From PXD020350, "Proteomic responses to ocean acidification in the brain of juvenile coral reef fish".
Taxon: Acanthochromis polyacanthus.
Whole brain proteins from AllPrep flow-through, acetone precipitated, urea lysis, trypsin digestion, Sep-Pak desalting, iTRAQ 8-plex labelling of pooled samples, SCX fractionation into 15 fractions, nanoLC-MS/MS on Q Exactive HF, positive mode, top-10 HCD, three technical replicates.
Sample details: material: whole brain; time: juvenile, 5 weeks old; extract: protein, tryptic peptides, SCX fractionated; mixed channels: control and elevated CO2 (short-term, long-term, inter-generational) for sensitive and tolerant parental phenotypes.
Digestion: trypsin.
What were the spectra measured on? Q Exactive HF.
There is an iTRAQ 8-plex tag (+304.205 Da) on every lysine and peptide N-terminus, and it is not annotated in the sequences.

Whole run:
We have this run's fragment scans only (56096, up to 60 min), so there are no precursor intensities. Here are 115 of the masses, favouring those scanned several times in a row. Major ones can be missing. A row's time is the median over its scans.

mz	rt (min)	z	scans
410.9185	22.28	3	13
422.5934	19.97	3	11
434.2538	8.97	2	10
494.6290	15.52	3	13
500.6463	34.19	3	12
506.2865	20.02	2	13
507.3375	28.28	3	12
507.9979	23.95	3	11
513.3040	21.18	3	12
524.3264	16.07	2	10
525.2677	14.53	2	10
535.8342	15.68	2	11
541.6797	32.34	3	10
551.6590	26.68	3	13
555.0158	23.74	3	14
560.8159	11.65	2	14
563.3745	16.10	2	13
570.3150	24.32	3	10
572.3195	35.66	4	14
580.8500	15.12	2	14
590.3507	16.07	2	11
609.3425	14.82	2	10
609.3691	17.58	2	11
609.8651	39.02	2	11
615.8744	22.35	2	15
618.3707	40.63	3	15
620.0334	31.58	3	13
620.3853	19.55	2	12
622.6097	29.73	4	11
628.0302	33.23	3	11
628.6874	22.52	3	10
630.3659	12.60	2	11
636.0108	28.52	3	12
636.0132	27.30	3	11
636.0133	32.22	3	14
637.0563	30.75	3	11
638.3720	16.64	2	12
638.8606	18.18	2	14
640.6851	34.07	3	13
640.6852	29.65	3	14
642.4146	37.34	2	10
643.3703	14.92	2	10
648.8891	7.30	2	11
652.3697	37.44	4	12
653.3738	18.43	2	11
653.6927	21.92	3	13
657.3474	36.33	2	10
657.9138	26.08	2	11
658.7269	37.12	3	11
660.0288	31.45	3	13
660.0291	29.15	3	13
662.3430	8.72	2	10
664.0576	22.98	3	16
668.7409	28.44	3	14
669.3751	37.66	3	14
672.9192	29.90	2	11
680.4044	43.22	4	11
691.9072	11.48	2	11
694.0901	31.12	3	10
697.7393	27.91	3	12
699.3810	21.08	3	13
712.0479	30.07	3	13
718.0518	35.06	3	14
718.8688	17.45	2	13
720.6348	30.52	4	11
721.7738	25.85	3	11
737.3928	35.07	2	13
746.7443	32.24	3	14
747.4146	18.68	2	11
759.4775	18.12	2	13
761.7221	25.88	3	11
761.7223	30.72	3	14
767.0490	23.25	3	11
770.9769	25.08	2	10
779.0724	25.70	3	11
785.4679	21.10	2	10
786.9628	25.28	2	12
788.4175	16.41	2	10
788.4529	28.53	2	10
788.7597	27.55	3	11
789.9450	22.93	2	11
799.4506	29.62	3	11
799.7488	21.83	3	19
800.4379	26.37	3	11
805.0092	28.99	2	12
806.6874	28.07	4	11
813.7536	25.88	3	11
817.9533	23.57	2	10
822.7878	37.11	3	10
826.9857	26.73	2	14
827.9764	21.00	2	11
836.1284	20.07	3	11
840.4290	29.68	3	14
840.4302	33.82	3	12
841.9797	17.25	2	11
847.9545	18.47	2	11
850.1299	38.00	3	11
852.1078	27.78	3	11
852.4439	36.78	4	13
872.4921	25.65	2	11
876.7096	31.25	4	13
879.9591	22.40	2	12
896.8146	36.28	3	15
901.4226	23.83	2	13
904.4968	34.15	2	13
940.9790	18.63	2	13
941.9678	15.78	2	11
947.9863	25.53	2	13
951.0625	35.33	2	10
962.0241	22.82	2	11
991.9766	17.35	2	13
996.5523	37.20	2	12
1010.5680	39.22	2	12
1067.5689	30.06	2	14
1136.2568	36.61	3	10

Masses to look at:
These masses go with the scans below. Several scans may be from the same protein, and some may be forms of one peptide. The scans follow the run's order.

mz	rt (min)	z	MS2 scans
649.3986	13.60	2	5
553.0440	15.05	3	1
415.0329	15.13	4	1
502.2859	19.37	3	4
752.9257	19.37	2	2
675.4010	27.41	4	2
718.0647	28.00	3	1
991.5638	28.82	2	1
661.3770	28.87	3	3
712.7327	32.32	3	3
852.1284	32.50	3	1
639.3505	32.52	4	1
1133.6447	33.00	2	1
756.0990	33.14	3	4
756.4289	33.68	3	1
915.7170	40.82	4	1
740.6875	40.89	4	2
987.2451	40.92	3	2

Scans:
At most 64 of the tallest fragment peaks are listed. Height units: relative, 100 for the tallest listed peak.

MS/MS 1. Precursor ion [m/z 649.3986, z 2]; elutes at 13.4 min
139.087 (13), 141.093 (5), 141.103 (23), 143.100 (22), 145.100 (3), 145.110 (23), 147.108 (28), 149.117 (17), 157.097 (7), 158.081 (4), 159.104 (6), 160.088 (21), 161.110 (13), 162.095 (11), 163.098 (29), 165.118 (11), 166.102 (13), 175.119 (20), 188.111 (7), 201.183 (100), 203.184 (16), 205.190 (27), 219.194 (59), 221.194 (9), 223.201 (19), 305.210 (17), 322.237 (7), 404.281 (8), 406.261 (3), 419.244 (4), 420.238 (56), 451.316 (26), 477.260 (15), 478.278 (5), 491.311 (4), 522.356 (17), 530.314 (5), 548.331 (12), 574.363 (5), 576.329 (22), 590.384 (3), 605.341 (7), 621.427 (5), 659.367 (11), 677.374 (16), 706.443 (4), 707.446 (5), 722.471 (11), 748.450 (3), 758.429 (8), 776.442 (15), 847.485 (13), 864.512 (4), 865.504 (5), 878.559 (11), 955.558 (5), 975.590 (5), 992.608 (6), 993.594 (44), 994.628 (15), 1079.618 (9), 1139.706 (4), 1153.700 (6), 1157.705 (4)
Match: DGVTVAK 99%
Ions assigned: {"cleaved tag": 305.21, "b1+": 420.24, "y1+": 451.32, "b2+": 477.26, "y2+": 522.36, "a3+": 548.33, "b3+": 576.33, "y3+": 621.43, "b4-H2O+": 659.37, "b4+": 677.37, "y4+": 722.47, "a5+": 748.45, "b5-H2O+": 758.43, "b5+": 776.44, "b6+": 847.49, "y6+": 878.56}

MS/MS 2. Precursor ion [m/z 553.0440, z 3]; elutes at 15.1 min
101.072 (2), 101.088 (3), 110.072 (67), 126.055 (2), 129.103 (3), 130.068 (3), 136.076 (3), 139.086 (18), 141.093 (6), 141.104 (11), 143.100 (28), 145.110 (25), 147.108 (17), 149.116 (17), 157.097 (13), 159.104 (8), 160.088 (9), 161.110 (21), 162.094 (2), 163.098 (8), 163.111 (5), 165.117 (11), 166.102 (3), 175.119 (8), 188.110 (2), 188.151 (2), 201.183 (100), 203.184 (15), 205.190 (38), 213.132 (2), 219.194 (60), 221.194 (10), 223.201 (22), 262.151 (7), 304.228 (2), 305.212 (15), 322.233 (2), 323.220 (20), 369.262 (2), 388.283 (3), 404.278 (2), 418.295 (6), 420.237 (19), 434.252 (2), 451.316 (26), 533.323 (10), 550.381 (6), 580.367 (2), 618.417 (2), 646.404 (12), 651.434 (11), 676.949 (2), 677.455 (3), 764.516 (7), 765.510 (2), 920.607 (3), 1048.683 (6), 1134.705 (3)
Match: KGVITVK 90%
Ions assigned: {"cleaved tag": 305.21, "b1++": 369.26, "y1+": 451.32, "y2+": 550.38, "y3+": 651.43, "y4+": 764.52, "y6+": 920.61}

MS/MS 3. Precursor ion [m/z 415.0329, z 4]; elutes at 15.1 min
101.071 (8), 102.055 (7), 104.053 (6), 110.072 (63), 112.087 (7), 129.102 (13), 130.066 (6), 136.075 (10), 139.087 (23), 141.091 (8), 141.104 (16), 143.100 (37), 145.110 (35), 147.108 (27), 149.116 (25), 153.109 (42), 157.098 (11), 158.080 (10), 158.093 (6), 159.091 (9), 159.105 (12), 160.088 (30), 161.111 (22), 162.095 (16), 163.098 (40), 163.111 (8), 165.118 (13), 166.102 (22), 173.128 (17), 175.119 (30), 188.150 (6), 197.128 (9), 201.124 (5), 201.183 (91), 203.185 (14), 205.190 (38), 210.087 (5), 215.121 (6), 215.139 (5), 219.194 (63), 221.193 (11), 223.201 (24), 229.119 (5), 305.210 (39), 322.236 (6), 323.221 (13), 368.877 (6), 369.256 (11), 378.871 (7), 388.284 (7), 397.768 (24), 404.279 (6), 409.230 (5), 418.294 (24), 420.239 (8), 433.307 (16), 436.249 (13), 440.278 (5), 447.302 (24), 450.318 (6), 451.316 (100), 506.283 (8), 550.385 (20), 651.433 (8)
The same neutral mass as scan 2, in a different charge state and at about the same time. Shared peaks include that scan's b1++, y1+, y2+ and y3+.
Match: KGVITVK 98%
Ions assigned: {"cleaved tag": 305.21, "b1++": 369.26, "b2++": 397.77, "y1-H2O+": 433.31, "b3++": 447.30, "y1+": 451.32, "y2+": 550.39, "y3+": 651.43}

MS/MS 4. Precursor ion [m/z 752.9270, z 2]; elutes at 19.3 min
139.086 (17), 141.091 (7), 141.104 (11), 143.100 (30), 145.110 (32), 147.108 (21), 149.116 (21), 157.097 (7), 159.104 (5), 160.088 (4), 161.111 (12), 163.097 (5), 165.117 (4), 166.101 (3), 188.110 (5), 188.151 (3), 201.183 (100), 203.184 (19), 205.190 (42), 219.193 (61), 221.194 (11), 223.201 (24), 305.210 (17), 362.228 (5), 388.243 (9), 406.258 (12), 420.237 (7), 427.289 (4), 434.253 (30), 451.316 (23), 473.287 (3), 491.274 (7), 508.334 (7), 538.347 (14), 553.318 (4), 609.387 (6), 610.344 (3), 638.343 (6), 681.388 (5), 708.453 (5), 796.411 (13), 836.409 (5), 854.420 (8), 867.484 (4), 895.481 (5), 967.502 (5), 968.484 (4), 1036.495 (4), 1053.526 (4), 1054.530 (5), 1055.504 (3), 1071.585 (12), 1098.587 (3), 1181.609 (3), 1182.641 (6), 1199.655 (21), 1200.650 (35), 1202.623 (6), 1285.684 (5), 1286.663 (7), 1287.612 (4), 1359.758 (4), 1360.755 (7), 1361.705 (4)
Match: EGFDTISK 99%
Ions assigned: {"cleaved tag": 305.21, "a1+": 406.26, "b1+": 434.25, "y1+": 451.32, "b2+": 491.27, "y2+": 538.35, "a3+": 610.34, "b3+": 638.34, "b5-H2O+": 836.41, "b5+": 854.42, "b6+": 967.50, "b7+": 1054.53, "y7+": 1071.59}
Probably co-isolated: TFQDVTGK (2+, m/z 752.43): y2+ 508.33, y3+ 609.39, b3+ 681.39, y4+ 708.45, b4+ 796.41, b5+ 895.48

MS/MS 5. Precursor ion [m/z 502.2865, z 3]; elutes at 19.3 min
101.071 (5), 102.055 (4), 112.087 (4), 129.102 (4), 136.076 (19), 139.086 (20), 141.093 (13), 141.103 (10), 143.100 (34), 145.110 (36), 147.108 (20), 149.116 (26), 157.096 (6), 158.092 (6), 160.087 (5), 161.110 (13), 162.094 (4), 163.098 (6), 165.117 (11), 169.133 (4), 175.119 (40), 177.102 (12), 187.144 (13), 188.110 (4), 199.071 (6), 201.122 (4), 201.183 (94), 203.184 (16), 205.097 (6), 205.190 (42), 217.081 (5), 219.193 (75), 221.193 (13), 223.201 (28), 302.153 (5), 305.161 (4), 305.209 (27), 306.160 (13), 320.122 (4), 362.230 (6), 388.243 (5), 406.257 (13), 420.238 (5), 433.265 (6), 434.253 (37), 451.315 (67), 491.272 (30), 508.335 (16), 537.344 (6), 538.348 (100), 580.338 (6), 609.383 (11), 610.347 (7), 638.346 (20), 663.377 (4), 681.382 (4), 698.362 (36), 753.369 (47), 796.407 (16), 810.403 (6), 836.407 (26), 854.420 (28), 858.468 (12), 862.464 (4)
Same neutral mass as scan 4, in a different charge state and at about the same time. The peaks in common include that scan's b1+, b2+, b3+, b5+, y1+ and y2+.
Match: EGFDTISK 99%
Ions assigned: {"immonium E": 102.06, "cleaved tag": 305.21, "int(GFD)": 320.12, "a1+": 406.26, "b1+": 434.25, "y1+": 451.32, "b2+": 491.27, "y2+": 538.35, "a3+": 610.35, "b3+": 638.35, "b4+": 753.37, "b5-H2O+": 836.41, "b5+": 854.42}

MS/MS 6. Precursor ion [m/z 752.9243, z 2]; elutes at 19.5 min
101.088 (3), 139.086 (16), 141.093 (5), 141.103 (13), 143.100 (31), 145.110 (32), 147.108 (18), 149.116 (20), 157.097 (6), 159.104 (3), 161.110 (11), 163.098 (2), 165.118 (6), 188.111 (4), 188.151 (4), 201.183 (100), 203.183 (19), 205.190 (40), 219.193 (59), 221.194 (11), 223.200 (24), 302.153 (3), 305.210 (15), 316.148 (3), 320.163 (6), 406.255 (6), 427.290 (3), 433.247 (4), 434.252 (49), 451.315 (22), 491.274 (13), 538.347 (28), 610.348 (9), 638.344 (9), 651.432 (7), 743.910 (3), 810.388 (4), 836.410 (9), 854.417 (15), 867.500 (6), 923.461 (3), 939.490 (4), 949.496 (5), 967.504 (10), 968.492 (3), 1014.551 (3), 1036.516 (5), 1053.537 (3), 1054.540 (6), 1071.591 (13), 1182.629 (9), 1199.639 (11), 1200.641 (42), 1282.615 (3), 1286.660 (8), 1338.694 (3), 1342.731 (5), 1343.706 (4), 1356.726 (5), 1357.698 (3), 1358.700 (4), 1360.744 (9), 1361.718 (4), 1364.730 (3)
Same neutral mass as scan 5, in a different charge state and at about the same time. Recurring here: that scan's b1+, b2+, b3+, b5+, y1+ and y2+.
Match: EGFDTISK 99%
Ions assigned: {"cleaved tag": 305.21, "a1+": 406.26, "b1+": 434.25, "y1+": 451.32, "b2+": 491.27, "y2+": 538.35, "a3+": 610.35, "b3+": 638.34, "y3+": 651.43, "parent-H2O++": 743.91, "b5-H2O+": 836.41, "b5+": 854.42, "y5+": 867.50, "b6-H2O+": 949.50, "b6+": 967.50, "b7-H2O+": 1036.52, "b7+": 1054.54, "y7+": 1071.59}

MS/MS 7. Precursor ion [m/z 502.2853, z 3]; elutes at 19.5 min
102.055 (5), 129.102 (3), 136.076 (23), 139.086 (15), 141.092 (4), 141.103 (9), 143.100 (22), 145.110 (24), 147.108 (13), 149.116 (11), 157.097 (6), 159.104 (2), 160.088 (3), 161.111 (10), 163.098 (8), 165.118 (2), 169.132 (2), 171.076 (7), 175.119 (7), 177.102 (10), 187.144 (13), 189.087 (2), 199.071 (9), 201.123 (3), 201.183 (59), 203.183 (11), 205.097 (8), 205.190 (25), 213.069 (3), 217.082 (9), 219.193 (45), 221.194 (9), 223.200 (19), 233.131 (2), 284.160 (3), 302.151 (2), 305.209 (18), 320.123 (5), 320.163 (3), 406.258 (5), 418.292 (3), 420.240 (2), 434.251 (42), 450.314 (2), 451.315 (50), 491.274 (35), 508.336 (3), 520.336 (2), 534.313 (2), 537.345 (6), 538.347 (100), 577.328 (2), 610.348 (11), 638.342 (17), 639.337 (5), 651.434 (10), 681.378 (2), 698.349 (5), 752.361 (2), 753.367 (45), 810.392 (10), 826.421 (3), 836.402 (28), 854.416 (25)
The same neutral mass as scan 6, at another charge and at about the same time. Recurring here: scan 6's b1+, b2+, b3+, b5+, y1+, y2+ and y3+.
Match: EGFDTISK 99%
Ions assigned: {"immonium E": 102.06, "int(GF-CO)": 177.10, "int(DT-CO)": 189.09, "int(DT-H2O)": 199.07, "int(IS)": 201.12, "int(GF)": 205.10, "int(DT)": 217.08, "cleaved tag": 305.21, "int(GFD)": 320.12, "a1+": 406.26, "b1+": 434.25, "y1+": 451.32, "b2+": 491.27, "y2-H2O+": 520.34, "y2+": 538.35, "a3+": 610.35, "b3+": 638.34, "y3+": 651.43, "b4+": 753.37, "a5+": 826.42, "b5-H2O+": 836.40, "b5+": 854.42}

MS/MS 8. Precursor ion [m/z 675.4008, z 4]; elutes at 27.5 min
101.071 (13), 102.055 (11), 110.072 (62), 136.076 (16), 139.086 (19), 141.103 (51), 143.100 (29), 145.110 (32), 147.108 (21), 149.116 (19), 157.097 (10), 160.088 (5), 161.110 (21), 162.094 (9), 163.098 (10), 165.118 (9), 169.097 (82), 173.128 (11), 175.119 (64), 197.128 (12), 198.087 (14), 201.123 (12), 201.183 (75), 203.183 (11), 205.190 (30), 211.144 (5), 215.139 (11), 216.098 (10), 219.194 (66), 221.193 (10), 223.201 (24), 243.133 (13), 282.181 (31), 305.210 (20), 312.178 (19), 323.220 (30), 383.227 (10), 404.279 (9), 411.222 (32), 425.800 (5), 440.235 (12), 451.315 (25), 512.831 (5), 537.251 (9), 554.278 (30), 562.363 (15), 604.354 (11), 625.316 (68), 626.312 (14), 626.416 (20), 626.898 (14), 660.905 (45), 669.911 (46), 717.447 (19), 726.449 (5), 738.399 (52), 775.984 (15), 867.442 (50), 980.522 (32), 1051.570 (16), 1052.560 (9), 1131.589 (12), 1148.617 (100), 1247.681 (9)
Match: KISSVQSIVPALEIANQHR 99%
Ions assigned: {"immonium Q": 101.07, "immonium E": 102.06, "immonium H": 110.07, "int(PA-CO)": 141.10, "int(PA)": 169.10, "int(IS-CO)": 173.13, "y1+": 175.12, "int(VP)": 197.13, "int(QS-H2O)": 198.09, "int(IS)": 201.12, "int(LE-CO)": 215.14, "int(QS)": 216.10, "int(LE)": 243.13, "int(PAL)": 282.18, "cleaved tag": 305.21, "y2+": 312.18, "int(PALE)": 411.22, "b2++": 425.80, "y3+": 440.24, "b4++": 512.83, "y4-NH3+": 537.25, "y4+": 554.28, "b5++": 562.36, "y5+": 625.32, "b7-H2O++": 660.91, "b7++": 669.91, "b8-H2O++": 717.45, "b8++": 726.45, "y6+": 738.40, "b9++": 775.98, "y7+": 867.44, "y8+": 980.52, "y9+": 1051.57, "y10-NH3+": 1131.59, "y10+": 1148.62, "y11+": 1247.68}

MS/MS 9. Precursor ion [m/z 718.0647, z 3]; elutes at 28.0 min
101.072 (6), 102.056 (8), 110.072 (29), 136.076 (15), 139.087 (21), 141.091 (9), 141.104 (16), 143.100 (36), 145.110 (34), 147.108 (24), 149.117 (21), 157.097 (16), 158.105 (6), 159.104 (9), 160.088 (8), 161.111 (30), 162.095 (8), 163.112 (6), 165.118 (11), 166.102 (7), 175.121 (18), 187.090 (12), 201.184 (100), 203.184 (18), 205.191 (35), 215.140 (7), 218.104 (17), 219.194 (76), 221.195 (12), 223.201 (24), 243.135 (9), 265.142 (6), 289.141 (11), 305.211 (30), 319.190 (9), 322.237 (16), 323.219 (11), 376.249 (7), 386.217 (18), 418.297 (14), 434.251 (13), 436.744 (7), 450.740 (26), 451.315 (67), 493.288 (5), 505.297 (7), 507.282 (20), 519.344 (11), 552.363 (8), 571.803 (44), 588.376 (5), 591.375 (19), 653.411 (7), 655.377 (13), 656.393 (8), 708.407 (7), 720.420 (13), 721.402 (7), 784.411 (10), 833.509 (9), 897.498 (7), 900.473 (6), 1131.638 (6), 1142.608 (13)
Match: TLHDELEIIEGM[Oxidation]K 98%
Ions assigned: {"immonium E": 102.06, "immonium H": 110.07, "cleaved tag": 305.21, "b4++": 386.22, "b5++": 450.74, "y1+": 451.32, "b6++": 507.28, "b2+": 519.34, "b7++": 571.80, "y3-CH4SO+": 591.38, "y3+": 655.38, "b3+": 656.39, "y4-CH4SO+": 720.42, "y4+": 784.41, "y5+": 897.50, "b5+": 900.47, "b7+": 1142.61}

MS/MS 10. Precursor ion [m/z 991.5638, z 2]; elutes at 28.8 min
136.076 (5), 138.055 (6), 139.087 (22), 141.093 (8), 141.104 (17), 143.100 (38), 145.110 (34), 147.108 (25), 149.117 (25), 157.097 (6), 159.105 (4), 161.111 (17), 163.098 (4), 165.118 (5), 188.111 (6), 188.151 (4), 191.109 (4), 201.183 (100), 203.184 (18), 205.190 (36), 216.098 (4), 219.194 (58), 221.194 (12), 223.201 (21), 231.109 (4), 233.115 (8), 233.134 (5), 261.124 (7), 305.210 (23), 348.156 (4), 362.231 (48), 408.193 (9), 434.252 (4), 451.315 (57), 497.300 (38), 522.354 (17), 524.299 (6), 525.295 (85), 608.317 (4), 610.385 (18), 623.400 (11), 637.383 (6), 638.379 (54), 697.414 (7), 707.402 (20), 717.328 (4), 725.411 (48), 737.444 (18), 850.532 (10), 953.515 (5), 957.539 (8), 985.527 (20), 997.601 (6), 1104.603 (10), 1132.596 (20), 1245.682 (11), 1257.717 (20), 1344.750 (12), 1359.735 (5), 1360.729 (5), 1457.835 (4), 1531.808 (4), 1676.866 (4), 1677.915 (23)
Match: GYISPYFINTAK 99%
Ions assigned: {"immonium Y": 136.08, "int(NT)": 216.10, "int(PY)": 261.12, "cleaved tag": 305.21, "int(SPY)": 348.16, "b1+": 362.23, "int(PYF)": 408.19, "y1+": 451.32, "a2+": 497.30, "y2+": 522.35, "b2+": 525.30, "a3+": 610.39, "y3+": 623.40, "b3+": 638.38, "a4+": 697.41, "b4-H2O+": 707.40, "b4+": 725.41, "y4+": 737.44, "y5+": 850.53, "a6+": 957.54, "b6+": 985.53, "y6+": 997.60, "a7+": 1104.60, "b7+": 1132.60, "b8+": 1245.68, "y8+": 1257.72, "y9+": 1344.75, "b9+": 1359.74, "b9+ isotope": 1360.73, "y10+": 1457.84, "b11+": 1531.81}

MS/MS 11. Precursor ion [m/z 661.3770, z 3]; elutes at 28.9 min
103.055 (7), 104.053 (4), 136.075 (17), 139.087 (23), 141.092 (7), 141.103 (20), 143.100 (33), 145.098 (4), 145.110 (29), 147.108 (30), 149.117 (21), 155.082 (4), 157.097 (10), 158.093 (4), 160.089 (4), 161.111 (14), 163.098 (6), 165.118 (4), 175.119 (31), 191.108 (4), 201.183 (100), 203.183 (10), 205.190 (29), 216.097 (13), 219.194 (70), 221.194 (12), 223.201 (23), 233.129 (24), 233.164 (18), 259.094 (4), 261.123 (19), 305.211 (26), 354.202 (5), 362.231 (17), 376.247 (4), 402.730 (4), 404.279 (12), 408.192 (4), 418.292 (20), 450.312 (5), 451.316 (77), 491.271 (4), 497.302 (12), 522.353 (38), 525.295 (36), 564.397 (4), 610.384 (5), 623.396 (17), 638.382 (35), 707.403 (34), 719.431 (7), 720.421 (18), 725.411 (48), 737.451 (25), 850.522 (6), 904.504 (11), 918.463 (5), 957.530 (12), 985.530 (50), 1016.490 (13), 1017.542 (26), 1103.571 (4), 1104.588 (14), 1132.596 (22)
The same neutral mass as scan 10, at another charge and at about the same time. Shared peaks include that scan's b4+, b6+, b7+, y1+, y2+, y3+, y4+ and y5+.
Match: GYISPYFINTAK 99%
Ions assigned: {"immonium Y": 136.08, "cleaved tag": 305.21, "b1+": 362.23, "int(PYF)": 408.19, "y1+": 451.32, "a2+": 497.30, "y2+": 522.35, "b2+": 525.30, "a3+": 610.38, "y3+": 623.40, "b3+": 638.38, "b4-H2O+": 707.40, "y4-H2O+": 719.43, "y4-NH3+": 720.42, "b4+": 725.41, "y4+": 737.45, "y5+": 850.52, "a6+": 957.53, "b6+": 985.53, "b7+": 1132.60}

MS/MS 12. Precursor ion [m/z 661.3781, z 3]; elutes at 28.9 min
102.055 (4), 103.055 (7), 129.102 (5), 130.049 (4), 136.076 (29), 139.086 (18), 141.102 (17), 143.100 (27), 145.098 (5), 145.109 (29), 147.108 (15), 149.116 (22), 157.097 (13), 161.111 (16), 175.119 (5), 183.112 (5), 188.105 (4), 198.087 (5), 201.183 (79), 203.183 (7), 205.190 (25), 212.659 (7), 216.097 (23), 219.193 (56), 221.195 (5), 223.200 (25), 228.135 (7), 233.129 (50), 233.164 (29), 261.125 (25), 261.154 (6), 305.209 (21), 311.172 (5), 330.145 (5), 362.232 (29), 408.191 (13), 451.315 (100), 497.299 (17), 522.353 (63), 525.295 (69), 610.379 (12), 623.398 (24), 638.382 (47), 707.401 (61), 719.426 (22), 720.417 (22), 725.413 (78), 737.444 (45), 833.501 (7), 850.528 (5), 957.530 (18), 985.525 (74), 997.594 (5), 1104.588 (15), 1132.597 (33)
Same neutral mass as scan 10, at another charge and at about the same time. Recurring here: scan 10's b6+, b7+, y1+, y2+, y3+, y4+, y5+ and y6+.
Match: GYISPYFINTAK 99%
Ions assigned: {"immonium Y": 136.08, "int(NT-H2O)": 198.09, "int(NT)": 216.10, "int(IN)": 228.14, "int(PY-CO)": 233.13, "int(PY)": 261.13, "cleaved tag": 305.21, "b1+": 362.23, "int(PYF)": 408.19, "y1+": 451.32, "a2+": 497.30, "y2+": 522.35, "b2+": 525.30, "a3+": 610.38, "y3+": 623.40, "b3+": 638.38, "b4-H2O+": 707.40, "y4-H2O+": 719.43, "y4-NH3+": 720.42, "b4+": 725.41, "y4+": 737.44, "y5-NH3+": 833.50, "y5+": 850.53, "a6+": 957.53, "b6+": 985.53, "y6+": 997.59, "b7+": 1132.60}

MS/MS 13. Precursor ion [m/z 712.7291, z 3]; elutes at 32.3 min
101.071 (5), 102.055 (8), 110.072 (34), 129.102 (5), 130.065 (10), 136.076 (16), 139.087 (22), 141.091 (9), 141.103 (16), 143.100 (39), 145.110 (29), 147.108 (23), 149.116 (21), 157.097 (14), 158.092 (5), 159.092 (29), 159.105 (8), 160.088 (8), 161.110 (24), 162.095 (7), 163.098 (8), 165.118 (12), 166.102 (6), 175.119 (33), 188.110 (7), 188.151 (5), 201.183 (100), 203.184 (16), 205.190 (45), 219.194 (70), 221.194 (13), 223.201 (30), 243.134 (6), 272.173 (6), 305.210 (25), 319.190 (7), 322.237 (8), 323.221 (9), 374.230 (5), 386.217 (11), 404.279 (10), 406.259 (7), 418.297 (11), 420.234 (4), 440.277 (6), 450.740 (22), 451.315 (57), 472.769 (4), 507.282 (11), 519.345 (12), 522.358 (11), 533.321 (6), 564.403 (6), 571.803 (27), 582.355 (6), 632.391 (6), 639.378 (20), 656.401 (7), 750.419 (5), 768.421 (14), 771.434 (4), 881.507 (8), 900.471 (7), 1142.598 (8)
Against scan 9, the neutral mass is about 16.01 Da lighter. The peaks in common include that scan's b3+, b4++, b5+, b5++, b6++, b7+, b7++ and y1+. Moved by the same mass: that scan's y3+ to 639.38, y4+ to 768.42, y5+ to 881.51.
Match: TLHDELEIIEGMK 99%
Ions assigned: {"immonium E": 102.06, "immonium H": 110.07, "cleaved tag": 305.21, "b4++": 386.22, "b1+": 406.26, "b5++": 450.74, "y1+": 451.32, "b6++": 507.28, "b2+": 519.35, "b7++": 571.80, "y2+": 582.36, "y3+": 639.38, "b3+": 656.40, "y4+": 768.42, "b4+": 771.43, "y5+": 881.51, "b5+": 900.47, "b7+": 1142.60}

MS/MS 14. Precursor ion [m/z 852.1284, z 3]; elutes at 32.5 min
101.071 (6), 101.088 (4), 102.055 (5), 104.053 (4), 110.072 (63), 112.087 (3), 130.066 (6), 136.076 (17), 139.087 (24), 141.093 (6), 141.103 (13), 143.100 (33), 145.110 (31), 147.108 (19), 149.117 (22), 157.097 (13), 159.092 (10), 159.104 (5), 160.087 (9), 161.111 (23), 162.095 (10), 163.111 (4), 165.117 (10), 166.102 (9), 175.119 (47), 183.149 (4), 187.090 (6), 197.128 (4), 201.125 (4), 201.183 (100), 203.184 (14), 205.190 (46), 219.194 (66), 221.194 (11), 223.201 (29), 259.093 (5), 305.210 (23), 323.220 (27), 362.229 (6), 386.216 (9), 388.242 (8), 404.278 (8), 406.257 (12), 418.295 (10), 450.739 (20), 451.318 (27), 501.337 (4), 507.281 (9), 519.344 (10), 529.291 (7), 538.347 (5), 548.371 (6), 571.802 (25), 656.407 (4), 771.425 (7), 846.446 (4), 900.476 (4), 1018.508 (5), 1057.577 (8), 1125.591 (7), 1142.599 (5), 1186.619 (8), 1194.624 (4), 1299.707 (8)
Relative to scan 13, the neutral mass is about 418.20 Da heavier. Shared peaks include that scan's b3+, b4+, b4++, b5+, b5++, b6++, b7+ and b7++. Moved by the same mass: that scan's y3+ to 1057.58 (y6+ here), y4+ to 1186.62 (y7+ here), y5+ to 1299.71 (y8+ here).
Match: TLHDELEIIEGMKFDR 99%
Ions assigned: {"immonium E": 102.06, "immonium M": 104.05, "immonium H": 110.07, "immonium R-NH3": 112.09, "y1+": 175.12, "cleaved tag": 305.21, "b4++": 386.22, "b1+": 406.26, "b5++": 450.74, "b2-H2O+": 501.34, "b6++": 507.28, "b2+": 519.34, "y6++": 529.29, "b7++": 571.80, "b3+": 656.41, "b4+": 771.43, "parent-NH3+++": 846.45, "b5+": 900.48, "y6+": 1057.58, "b7+": 1142.60, "y7+": 1186.62, "y8+": 1299.71}

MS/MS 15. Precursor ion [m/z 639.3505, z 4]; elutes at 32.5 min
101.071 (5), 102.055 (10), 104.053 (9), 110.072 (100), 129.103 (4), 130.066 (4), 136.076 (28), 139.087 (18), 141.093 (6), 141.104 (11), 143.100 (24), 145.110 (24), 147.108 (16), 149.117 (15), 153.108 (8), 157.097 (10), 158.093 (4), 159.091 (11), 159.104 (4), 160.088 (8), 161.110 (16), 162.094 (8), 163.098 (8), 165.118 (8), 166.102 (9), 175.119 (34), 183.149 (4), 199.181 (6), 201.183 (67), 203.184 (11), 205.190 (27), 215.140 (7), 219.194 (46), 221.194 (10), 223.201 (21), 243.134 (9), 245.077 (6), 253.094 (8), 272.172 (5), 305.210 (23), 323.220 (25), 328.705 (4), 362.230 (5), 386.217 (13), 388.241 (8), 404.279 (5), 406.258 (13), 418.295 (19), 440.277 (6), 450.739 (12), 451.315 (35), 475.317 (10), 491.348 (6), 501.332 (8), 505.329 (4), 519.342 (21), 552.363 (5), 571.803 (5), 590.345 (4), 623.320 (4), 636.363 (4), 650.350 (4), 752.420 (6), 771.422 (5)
Same neutral mass as scan 14, in a different charge state and at about the same time. Shared peaks include that scan's b1+, b2+, b4+, b4++, b5++, b7++ and y1+.
Match: TLHDELEIIEGMKFDR 99%
Ions assigned: {"immonium E": 102.06, "immonium M": 104.05, "immonium H": 110.07, "y1-NH3+": 158.09, "y1+": 175.12, "cleaved tag": 305.21, "b3++": 328.71, "b4++": 386.22, "b1+": 406.26, "b5++": 450.74, "a2+": 491.35, "b2-H2O+": 501.33, "b2+": 519.34, "b7++": 571.80, "y8++": 650.35, "b4+": 771.42}

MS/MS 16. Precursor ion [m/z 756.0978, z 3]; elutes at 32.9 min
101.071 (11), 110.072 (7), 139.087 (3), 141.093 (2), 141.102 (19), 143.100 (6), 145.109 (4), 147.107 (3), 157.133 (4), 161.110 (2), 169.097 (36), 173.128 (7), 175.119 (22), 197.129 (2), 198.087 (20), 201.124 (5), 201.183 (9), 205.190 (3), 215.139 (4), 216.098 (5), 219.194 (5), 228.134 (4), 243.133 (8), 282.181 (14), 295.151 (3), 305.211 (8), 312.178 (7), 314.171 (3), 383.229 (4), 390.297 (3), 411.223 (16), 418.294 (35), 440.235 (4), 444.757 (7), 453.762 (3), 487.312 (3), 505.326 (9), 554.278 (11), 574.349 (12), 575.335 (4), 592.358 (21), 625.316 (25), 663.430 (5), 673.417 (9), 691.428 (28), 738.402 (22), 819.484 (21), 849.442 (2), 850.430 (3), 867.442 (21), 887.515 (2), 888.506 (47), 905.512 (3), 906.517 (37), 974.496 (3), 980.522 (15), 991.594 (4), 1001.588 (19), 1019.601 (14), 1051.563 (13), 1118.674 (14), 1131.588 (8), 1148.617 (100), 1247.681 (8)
Relative to scan 8, this peptide measures about 432.30 Da lighter. Shared peaks include scan 8's y4+, y5+, y6+, y7+, y8+, y9+, y10+ and y11+.
Match: ISSVQSIVPALEIANQHR 99%
Ions assigned: {"immonium Q": 101.07, "immonium H": 110.07, "int(PA-CO)": 141.10, "int(PA)": 169.10, "int(SI-CO)": 173.13, "y1+": 175.12, "int(VP)": 197.13, "int(QS-H2O)": 198.09, "int(SI)": 201.12, "int(LE-CO)": 215.14, "int(QS)": 216.10, "int(VQ)": 228.13, "int(LE)": 243.13, "int(PAL)": 282.18, "y2-NH3+": 295.15, "cleaved tag": 305.21, "y2+": 312.18, "int(ALE)": 314.17, "a1+": 390.30, "int(PALE)": 411.22, "b1+": 418.29, "y3+": 440.24, "b2-H2O+": 487.31, "b2+": 505.33, "y4+": 554.28, "b3-H2O+": 574.35, "b3+": 592.36, "y5+": 625.32, "a4+": 663.43, "b4-H2O+": 673.42, "b4+": 691.43, "y6+": 738.40, "b5+": 819.48, "y7-H2O+": 849.44, "y7+": 867.44, "b6-H2O+": 888.51, "b6+": 906.52, "y8+": 980.52, "b7-H2O+": 1001.59, "b7+": 1019.60, "y9+": 1051.56, "b8+": 1118.67, "y10-NH3+": 1131.59, "y10+": 1148.62, "y11+": 1247.68}

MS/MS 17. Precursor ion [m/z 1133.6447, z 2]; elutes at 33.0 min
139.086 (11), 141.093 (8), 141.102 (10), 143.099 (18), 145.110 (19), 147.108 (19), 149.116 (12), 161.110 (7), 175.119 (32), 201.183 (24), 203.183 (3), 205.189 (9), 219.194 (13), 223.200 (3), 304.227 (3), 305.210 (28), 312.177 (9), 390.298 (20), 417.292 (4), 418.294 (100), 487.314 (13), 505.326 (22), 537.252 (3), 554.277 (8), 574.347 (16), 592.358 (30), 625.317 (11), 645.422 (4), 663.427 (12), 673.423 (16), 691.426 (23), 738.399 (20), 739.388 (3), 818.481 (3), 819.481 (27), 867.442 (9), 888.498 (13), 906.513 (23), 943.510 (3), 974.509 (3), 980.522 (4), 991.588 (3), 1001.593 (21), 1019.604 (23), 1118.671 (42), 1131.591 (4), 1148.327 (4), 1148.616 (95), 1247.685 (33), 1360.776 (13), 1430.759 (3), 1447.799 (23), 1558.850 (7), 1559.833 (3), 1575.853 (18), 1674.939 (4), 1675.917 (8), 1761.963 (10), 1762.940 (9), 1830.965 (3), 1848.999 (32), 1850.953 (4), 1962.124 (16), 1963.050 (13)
Same neutral mass as scan 16, at another charge and at about the same time. Recurring here: that scan's y2+, y4+, y5+, y6+, y7+, y8+, y10+ and y11+.
Match: ISSVQSIVPALEIANQHR 99%
Ions assigned: {"y1+": 175.12, "cleaved tag": 305.21, "y2+": 312.18, "a1+": 390.30, "b1+": 418.29, "b2-H2O+": 487.31, "b2+": 505.33, "y4-NH3+": 537.25, "y4+": 554.28, "b3-H2O+": 574.35, "b3+": 592.36, "y5+": 625.32, "b4-H2O+": 673.42, "b4+": 691.43, "y6+": 738.40, "b5+": 819.48, "y7+": 867.44, "b6-H2O+": 888.50, "b6+": 906.51, "y8+": 980.52, "b7-H2O+": 1001.59, "b7+": 1019.60, "b8+": 1118.67, "y10-NH3+": 1131.59, "y10+": 1148.62, "y11+": 1247.69, "y12+": 1360.78, "y13-NH3+": 1430.76, "y13+": 1447.80, "y14-NH3+": 1558.85, "y14+": 1575.85, "y15+": 1674.94, "y16+": 1761.96, "y17-H2O+": 1830.97, "y17+": 1849.00}

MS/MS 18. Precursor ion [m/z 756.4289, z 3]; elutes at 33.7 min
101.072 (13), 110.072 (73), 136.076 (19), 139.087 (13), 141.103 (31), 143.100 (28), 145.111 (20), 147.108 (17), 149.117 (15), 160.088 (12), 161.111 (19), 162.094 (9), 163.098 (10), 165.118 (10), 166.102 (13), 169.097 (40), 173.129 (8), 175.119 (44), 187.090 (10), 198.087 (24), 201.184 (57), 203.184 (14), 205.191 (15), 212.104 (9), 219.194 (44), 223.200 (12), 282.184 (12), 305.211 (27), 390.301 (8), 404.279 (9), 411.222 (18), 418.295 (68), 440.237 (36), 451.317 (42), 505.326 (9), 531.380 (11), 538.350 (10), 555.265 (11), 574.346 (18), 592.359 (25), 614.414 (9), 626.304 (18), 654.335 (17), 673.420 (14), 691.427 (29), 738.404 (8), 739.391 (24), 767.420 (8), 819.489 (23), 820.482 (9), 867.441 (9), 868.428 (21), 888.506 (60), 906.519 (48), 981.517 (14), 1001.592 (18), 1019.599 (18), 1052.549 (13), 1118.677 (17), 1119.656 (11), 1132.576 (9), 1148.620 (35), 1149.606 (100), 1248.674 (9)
Compared with scan 17, the neutral mass is about 0.99 Da heavier. The peaks in common include scan 17's b2+, b3+, b4+, b5+, b6+, b7+, b8+ and y1+. Moved by the same mass: that scan's y4+ to 555.27, y5+ to 626.30, y6+ to 739.39, y7+ to 868.43, y8+ to 981.52.
Match: ISSVQSIVPALEIAN[Deamidated]QHR 98%
Ions assigned: {"immonium Q": 101.07, "immonium H": 110.07, "int(PA-CO)": 141.10, "int(PA)": 169.10, "y1+": 175.12, "int(PAL)": 282.18, "cleaved tag": 305.21, "a1+": 390.30, "int(PALE)": 411.22, "b1+": 418.30, "y3+": 440.24, "b2+": 505.33, "y4+": 555.27, "b3-H2O+": 574.35, "b3+": 592.36, "y5+": 626.30, "b4-H2O+": 673.42, "b4+": 691.43, "y6+": 739.39, "b5+": 819.49, "y7+": 868.43, "b6-H2O+": 888.51, "b6+": 906.52, "y8+": 981.52, "b7-H2O+": 1001.59, "b7+": 1019.60, "y9+": 1052.55, "b8+": 1118.68, "y10-NH3+": 1132.58, "y10+": 1149.61, "y11+": 1248.67}

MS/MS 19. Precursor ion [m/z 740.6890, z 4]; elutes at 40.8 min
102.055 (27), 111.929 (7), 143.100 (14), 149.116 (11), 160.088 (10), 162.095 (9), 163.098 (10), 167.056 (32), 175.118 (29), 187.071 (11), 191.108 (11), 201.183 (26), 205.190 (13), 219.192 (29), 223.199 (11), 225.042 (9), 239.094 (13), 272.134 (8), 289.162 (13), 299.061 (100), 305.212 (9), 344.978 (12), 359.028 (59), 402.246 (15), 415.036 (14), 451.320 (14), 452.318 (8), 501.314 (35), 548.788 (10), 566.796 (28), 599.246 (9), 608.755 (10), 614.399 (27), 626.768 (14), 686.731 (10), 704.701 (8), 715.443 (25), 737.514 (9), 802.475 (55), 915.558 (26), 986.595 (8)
Match: KPLVIVAEDVDGEALSTLVLNR 90%
Ions assigned: {"immonium E": 102.06, "y1+": 175.12, "y2-NH3+": 272.13, "y2+": 289.16, "cleaved tag": 305.21, "y3+": 402.25, "y4+": 501.31, "y5+": 614.40, "y6+": 715.44, "b1+": 737.51, "y7+": 802.48, "y8+": 915.56, "y9+": 986.60}

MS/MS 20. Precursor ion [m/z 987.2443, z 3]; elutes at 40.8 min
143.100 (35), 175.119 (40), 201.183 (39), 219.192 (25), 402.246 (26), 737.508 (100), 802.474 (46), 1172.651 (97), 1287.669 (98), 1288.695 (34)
The same neutral mass as scan 19, at another charge and at about the same time. Recurring here: scan 19's b1+, y1+, y3+ and y7+.
Match: KPLVIVAEDVDGEALSTLVLNR 90%
Ions assigned: {"y1+": 175.12, "y3+": 402.25, "b1+": 737.51, "y7+": 802.47, "y11+": 1172.65, "y12+": 1287.67}

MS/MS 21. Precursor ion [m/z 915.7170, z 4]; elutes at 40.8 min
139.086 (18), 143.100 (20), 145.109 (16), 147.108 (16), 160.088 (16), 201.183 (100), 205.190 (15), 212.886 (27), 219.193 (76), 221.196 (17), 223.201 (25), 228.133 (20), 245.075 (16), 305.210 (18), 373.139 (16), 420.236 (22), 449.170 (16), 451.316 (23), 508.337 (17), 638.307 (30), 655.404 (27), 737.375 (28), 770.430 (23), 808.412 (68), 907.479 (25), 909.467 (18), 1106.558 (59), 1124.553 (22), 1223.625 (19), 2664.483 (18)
Match: DM[Oxidation]AVATGGTVFGDEALGVALEDIQAHDFGK picked at isotope +1 85%; anything else 15%
Ions assigned: {"int(GVA)": 228.13, "int(DE)": 245.08, "cleaved tag": 305.21, "b1+": 420.24, "y1+": 451.32, "y2+": 508.34, "b3+": 638.31, "y3+": 655.40, "b4+": 737.38, "y4+": 770.43, "b5+": 808.41, "y5+": 907.48, "b6+": 909.47, "b9+": 1124.55, "b10+": 1223.63}

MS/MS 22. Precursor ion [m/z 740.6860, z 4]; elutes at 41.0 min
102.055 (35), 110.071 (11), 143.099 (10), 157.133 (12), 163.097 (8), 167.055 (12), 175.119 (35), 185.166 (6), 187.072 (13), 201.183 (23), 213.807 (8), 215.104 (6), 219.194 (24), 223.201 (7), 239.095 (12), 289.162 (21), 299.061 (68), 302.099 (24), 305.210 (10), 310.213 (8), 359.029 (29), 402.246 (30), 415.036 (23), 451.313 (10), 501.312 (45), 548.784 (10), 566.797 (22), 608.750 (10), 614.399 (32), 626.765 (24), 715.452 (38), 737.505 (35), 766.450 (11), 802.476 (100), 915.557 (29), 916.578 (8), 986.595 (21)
The same neutral mass as scan 20, in a different charge state and at about the same time. The peaks in common include that scan's b1+, y1+, y3+ and y7+.
Match: KPLVIVAEDVDGEALSTLVLNR 90%
Ions assigned: {"immonium E": 102.06, "y1+": 175.12, "int(GE)": 187.07, "int(DV)": 215.10, "y2+": 289.16, "int(DGE)": 302.10, "cleaved tag": 305.21, "int(PLV)": 310.21, "y3+": 402.25, "y4+": 501.31, "y5+": 614.40, "y6+": 715.45, "b1+": 737.51, "y7+": 802.48, "y8+": 915.56, "y9+": 986.60}

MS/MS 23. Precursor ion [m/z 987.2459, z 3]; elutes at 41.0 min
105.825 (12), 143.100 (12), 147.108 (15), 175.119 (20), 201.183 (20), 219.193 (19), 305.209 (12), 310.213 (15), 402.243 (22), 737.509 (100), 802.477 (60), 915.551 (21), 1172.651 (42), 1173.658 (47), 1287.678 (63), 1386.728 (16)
The same neutral mass as scan 22, at another charge and at about the same time. Shared peaks include that scan's b1+, y1+, y3+, y7+ and y8+.
Match: KPLVIVAEDVDGEALSTLVLNR 90%
Ions assigned: {"y1+": 175.12, "cleaved tag": 305.21, "y3+": 402.24, "b1+": 737.51, "y7+": 802.48, "y8+": 915.55, "y11+": 1172.65, "b17++": 1173.66, "y12+": 1287.68, "y13+": 1386.73}

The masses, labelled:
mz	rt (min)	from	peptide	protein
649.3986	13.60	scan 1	DGVTVAK	60 kDa heat shock protein, mitochondrial (A0A3Q1GLF2)
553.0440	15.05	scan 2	KGVITVK	60 kDa heat shock protein, mitochondrial (A0A3Q1GLF2)
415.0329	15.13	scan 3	KGVITVK	60 kDa heat shock protein, mitochondrial (A0A3Q1GLF2)
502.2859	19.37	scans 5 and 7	EGFDTISK	60 kDa heat shock protein, mitochondrial (A0A3Q1GLF2)
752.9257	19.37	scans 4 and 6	EGFDTISK	60 kDa heat shock protein, mitochondrial (A0A3Q1GLF2)
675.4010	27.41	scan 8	KISSVQSIVPALEIANQHR	60 kDa heat shock protein, mitochondrial (A0A3Q1GLF2)
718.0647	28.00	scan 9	TLHDELEIIEGM[Oxidation]K	60 kDa heat shock protein, mitochondrial (A0A3Q1GLF2)
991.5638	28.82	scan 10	GYISPYFINTAK	60 kDa heat shock protein, mitochondrial (A0A3Q1GLF2)
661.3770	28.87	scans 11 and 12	GYISPYFINTAK	60 kDa heat shock protein, mitochondrial (A0A3Q1GLF2)
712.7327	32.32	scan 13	TLHDELEIIEGMK	60 kDa heat shock protein, mitochondrial (A0A3Q1GLF2)
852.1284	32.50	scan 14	TLHDELEIIEGMKFDR	60 kDa heat shock protein, mitochondrial (A0A3Q1GLF2)
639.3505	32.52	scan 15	TLHDELEIIEGMKFDR	60 kDa heat shock protein, mitochondrial (A0A3Q1GLF2)
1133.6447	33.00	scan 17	ISSVQSIVPALEIANQHR	60 kDa heat shock protein, mitochondrial (A0A3Q1GLF2)
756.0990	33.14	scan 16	ISSVQSIVPALEIANQHR	60 kDa heat shock protein, mitochondrial (A0A3Q1GLF2)
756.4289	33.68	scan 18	ISSVQSIVPALEIAN[Deamidated]QHR	60 kDa heat shock protein, mitochondrial (A0A3Q1GLF2)
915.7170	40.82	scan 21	DM[Oxidation]AVATGGTVFGDEALGVALEDIQAHDFGK picked at isotope +1	60 kDa heat shock protein, mitochondrial (A0A3Q1GLF2)
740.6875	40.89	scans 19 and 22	KPLVIVAEDVDGEALSTLVLNR	60 kDa heat shock protein, mitochondrial (A0A3Q1GLF2)
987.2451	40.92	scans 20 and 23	KPLVIVAEDVDGEALSTLVLNR	60 kDa heat shock protein, mitochondrial (A0A3Q1GLF2)

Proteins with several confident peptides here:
- Scans 1, 2, 3, 4, 5, 6, 7, 8, 9, 10, 11, 12, 13, 14, 15, 16, 17, 18, 19, 20, 21, 22 and 23: 10 peptides of 60 kDa heat shock protein, mitochondrial (A0A3Q1GLF2). These scans cover residues 110-116, 160-167, 230-236, 240-267, 284-324 and 349-378 of its 609 residues.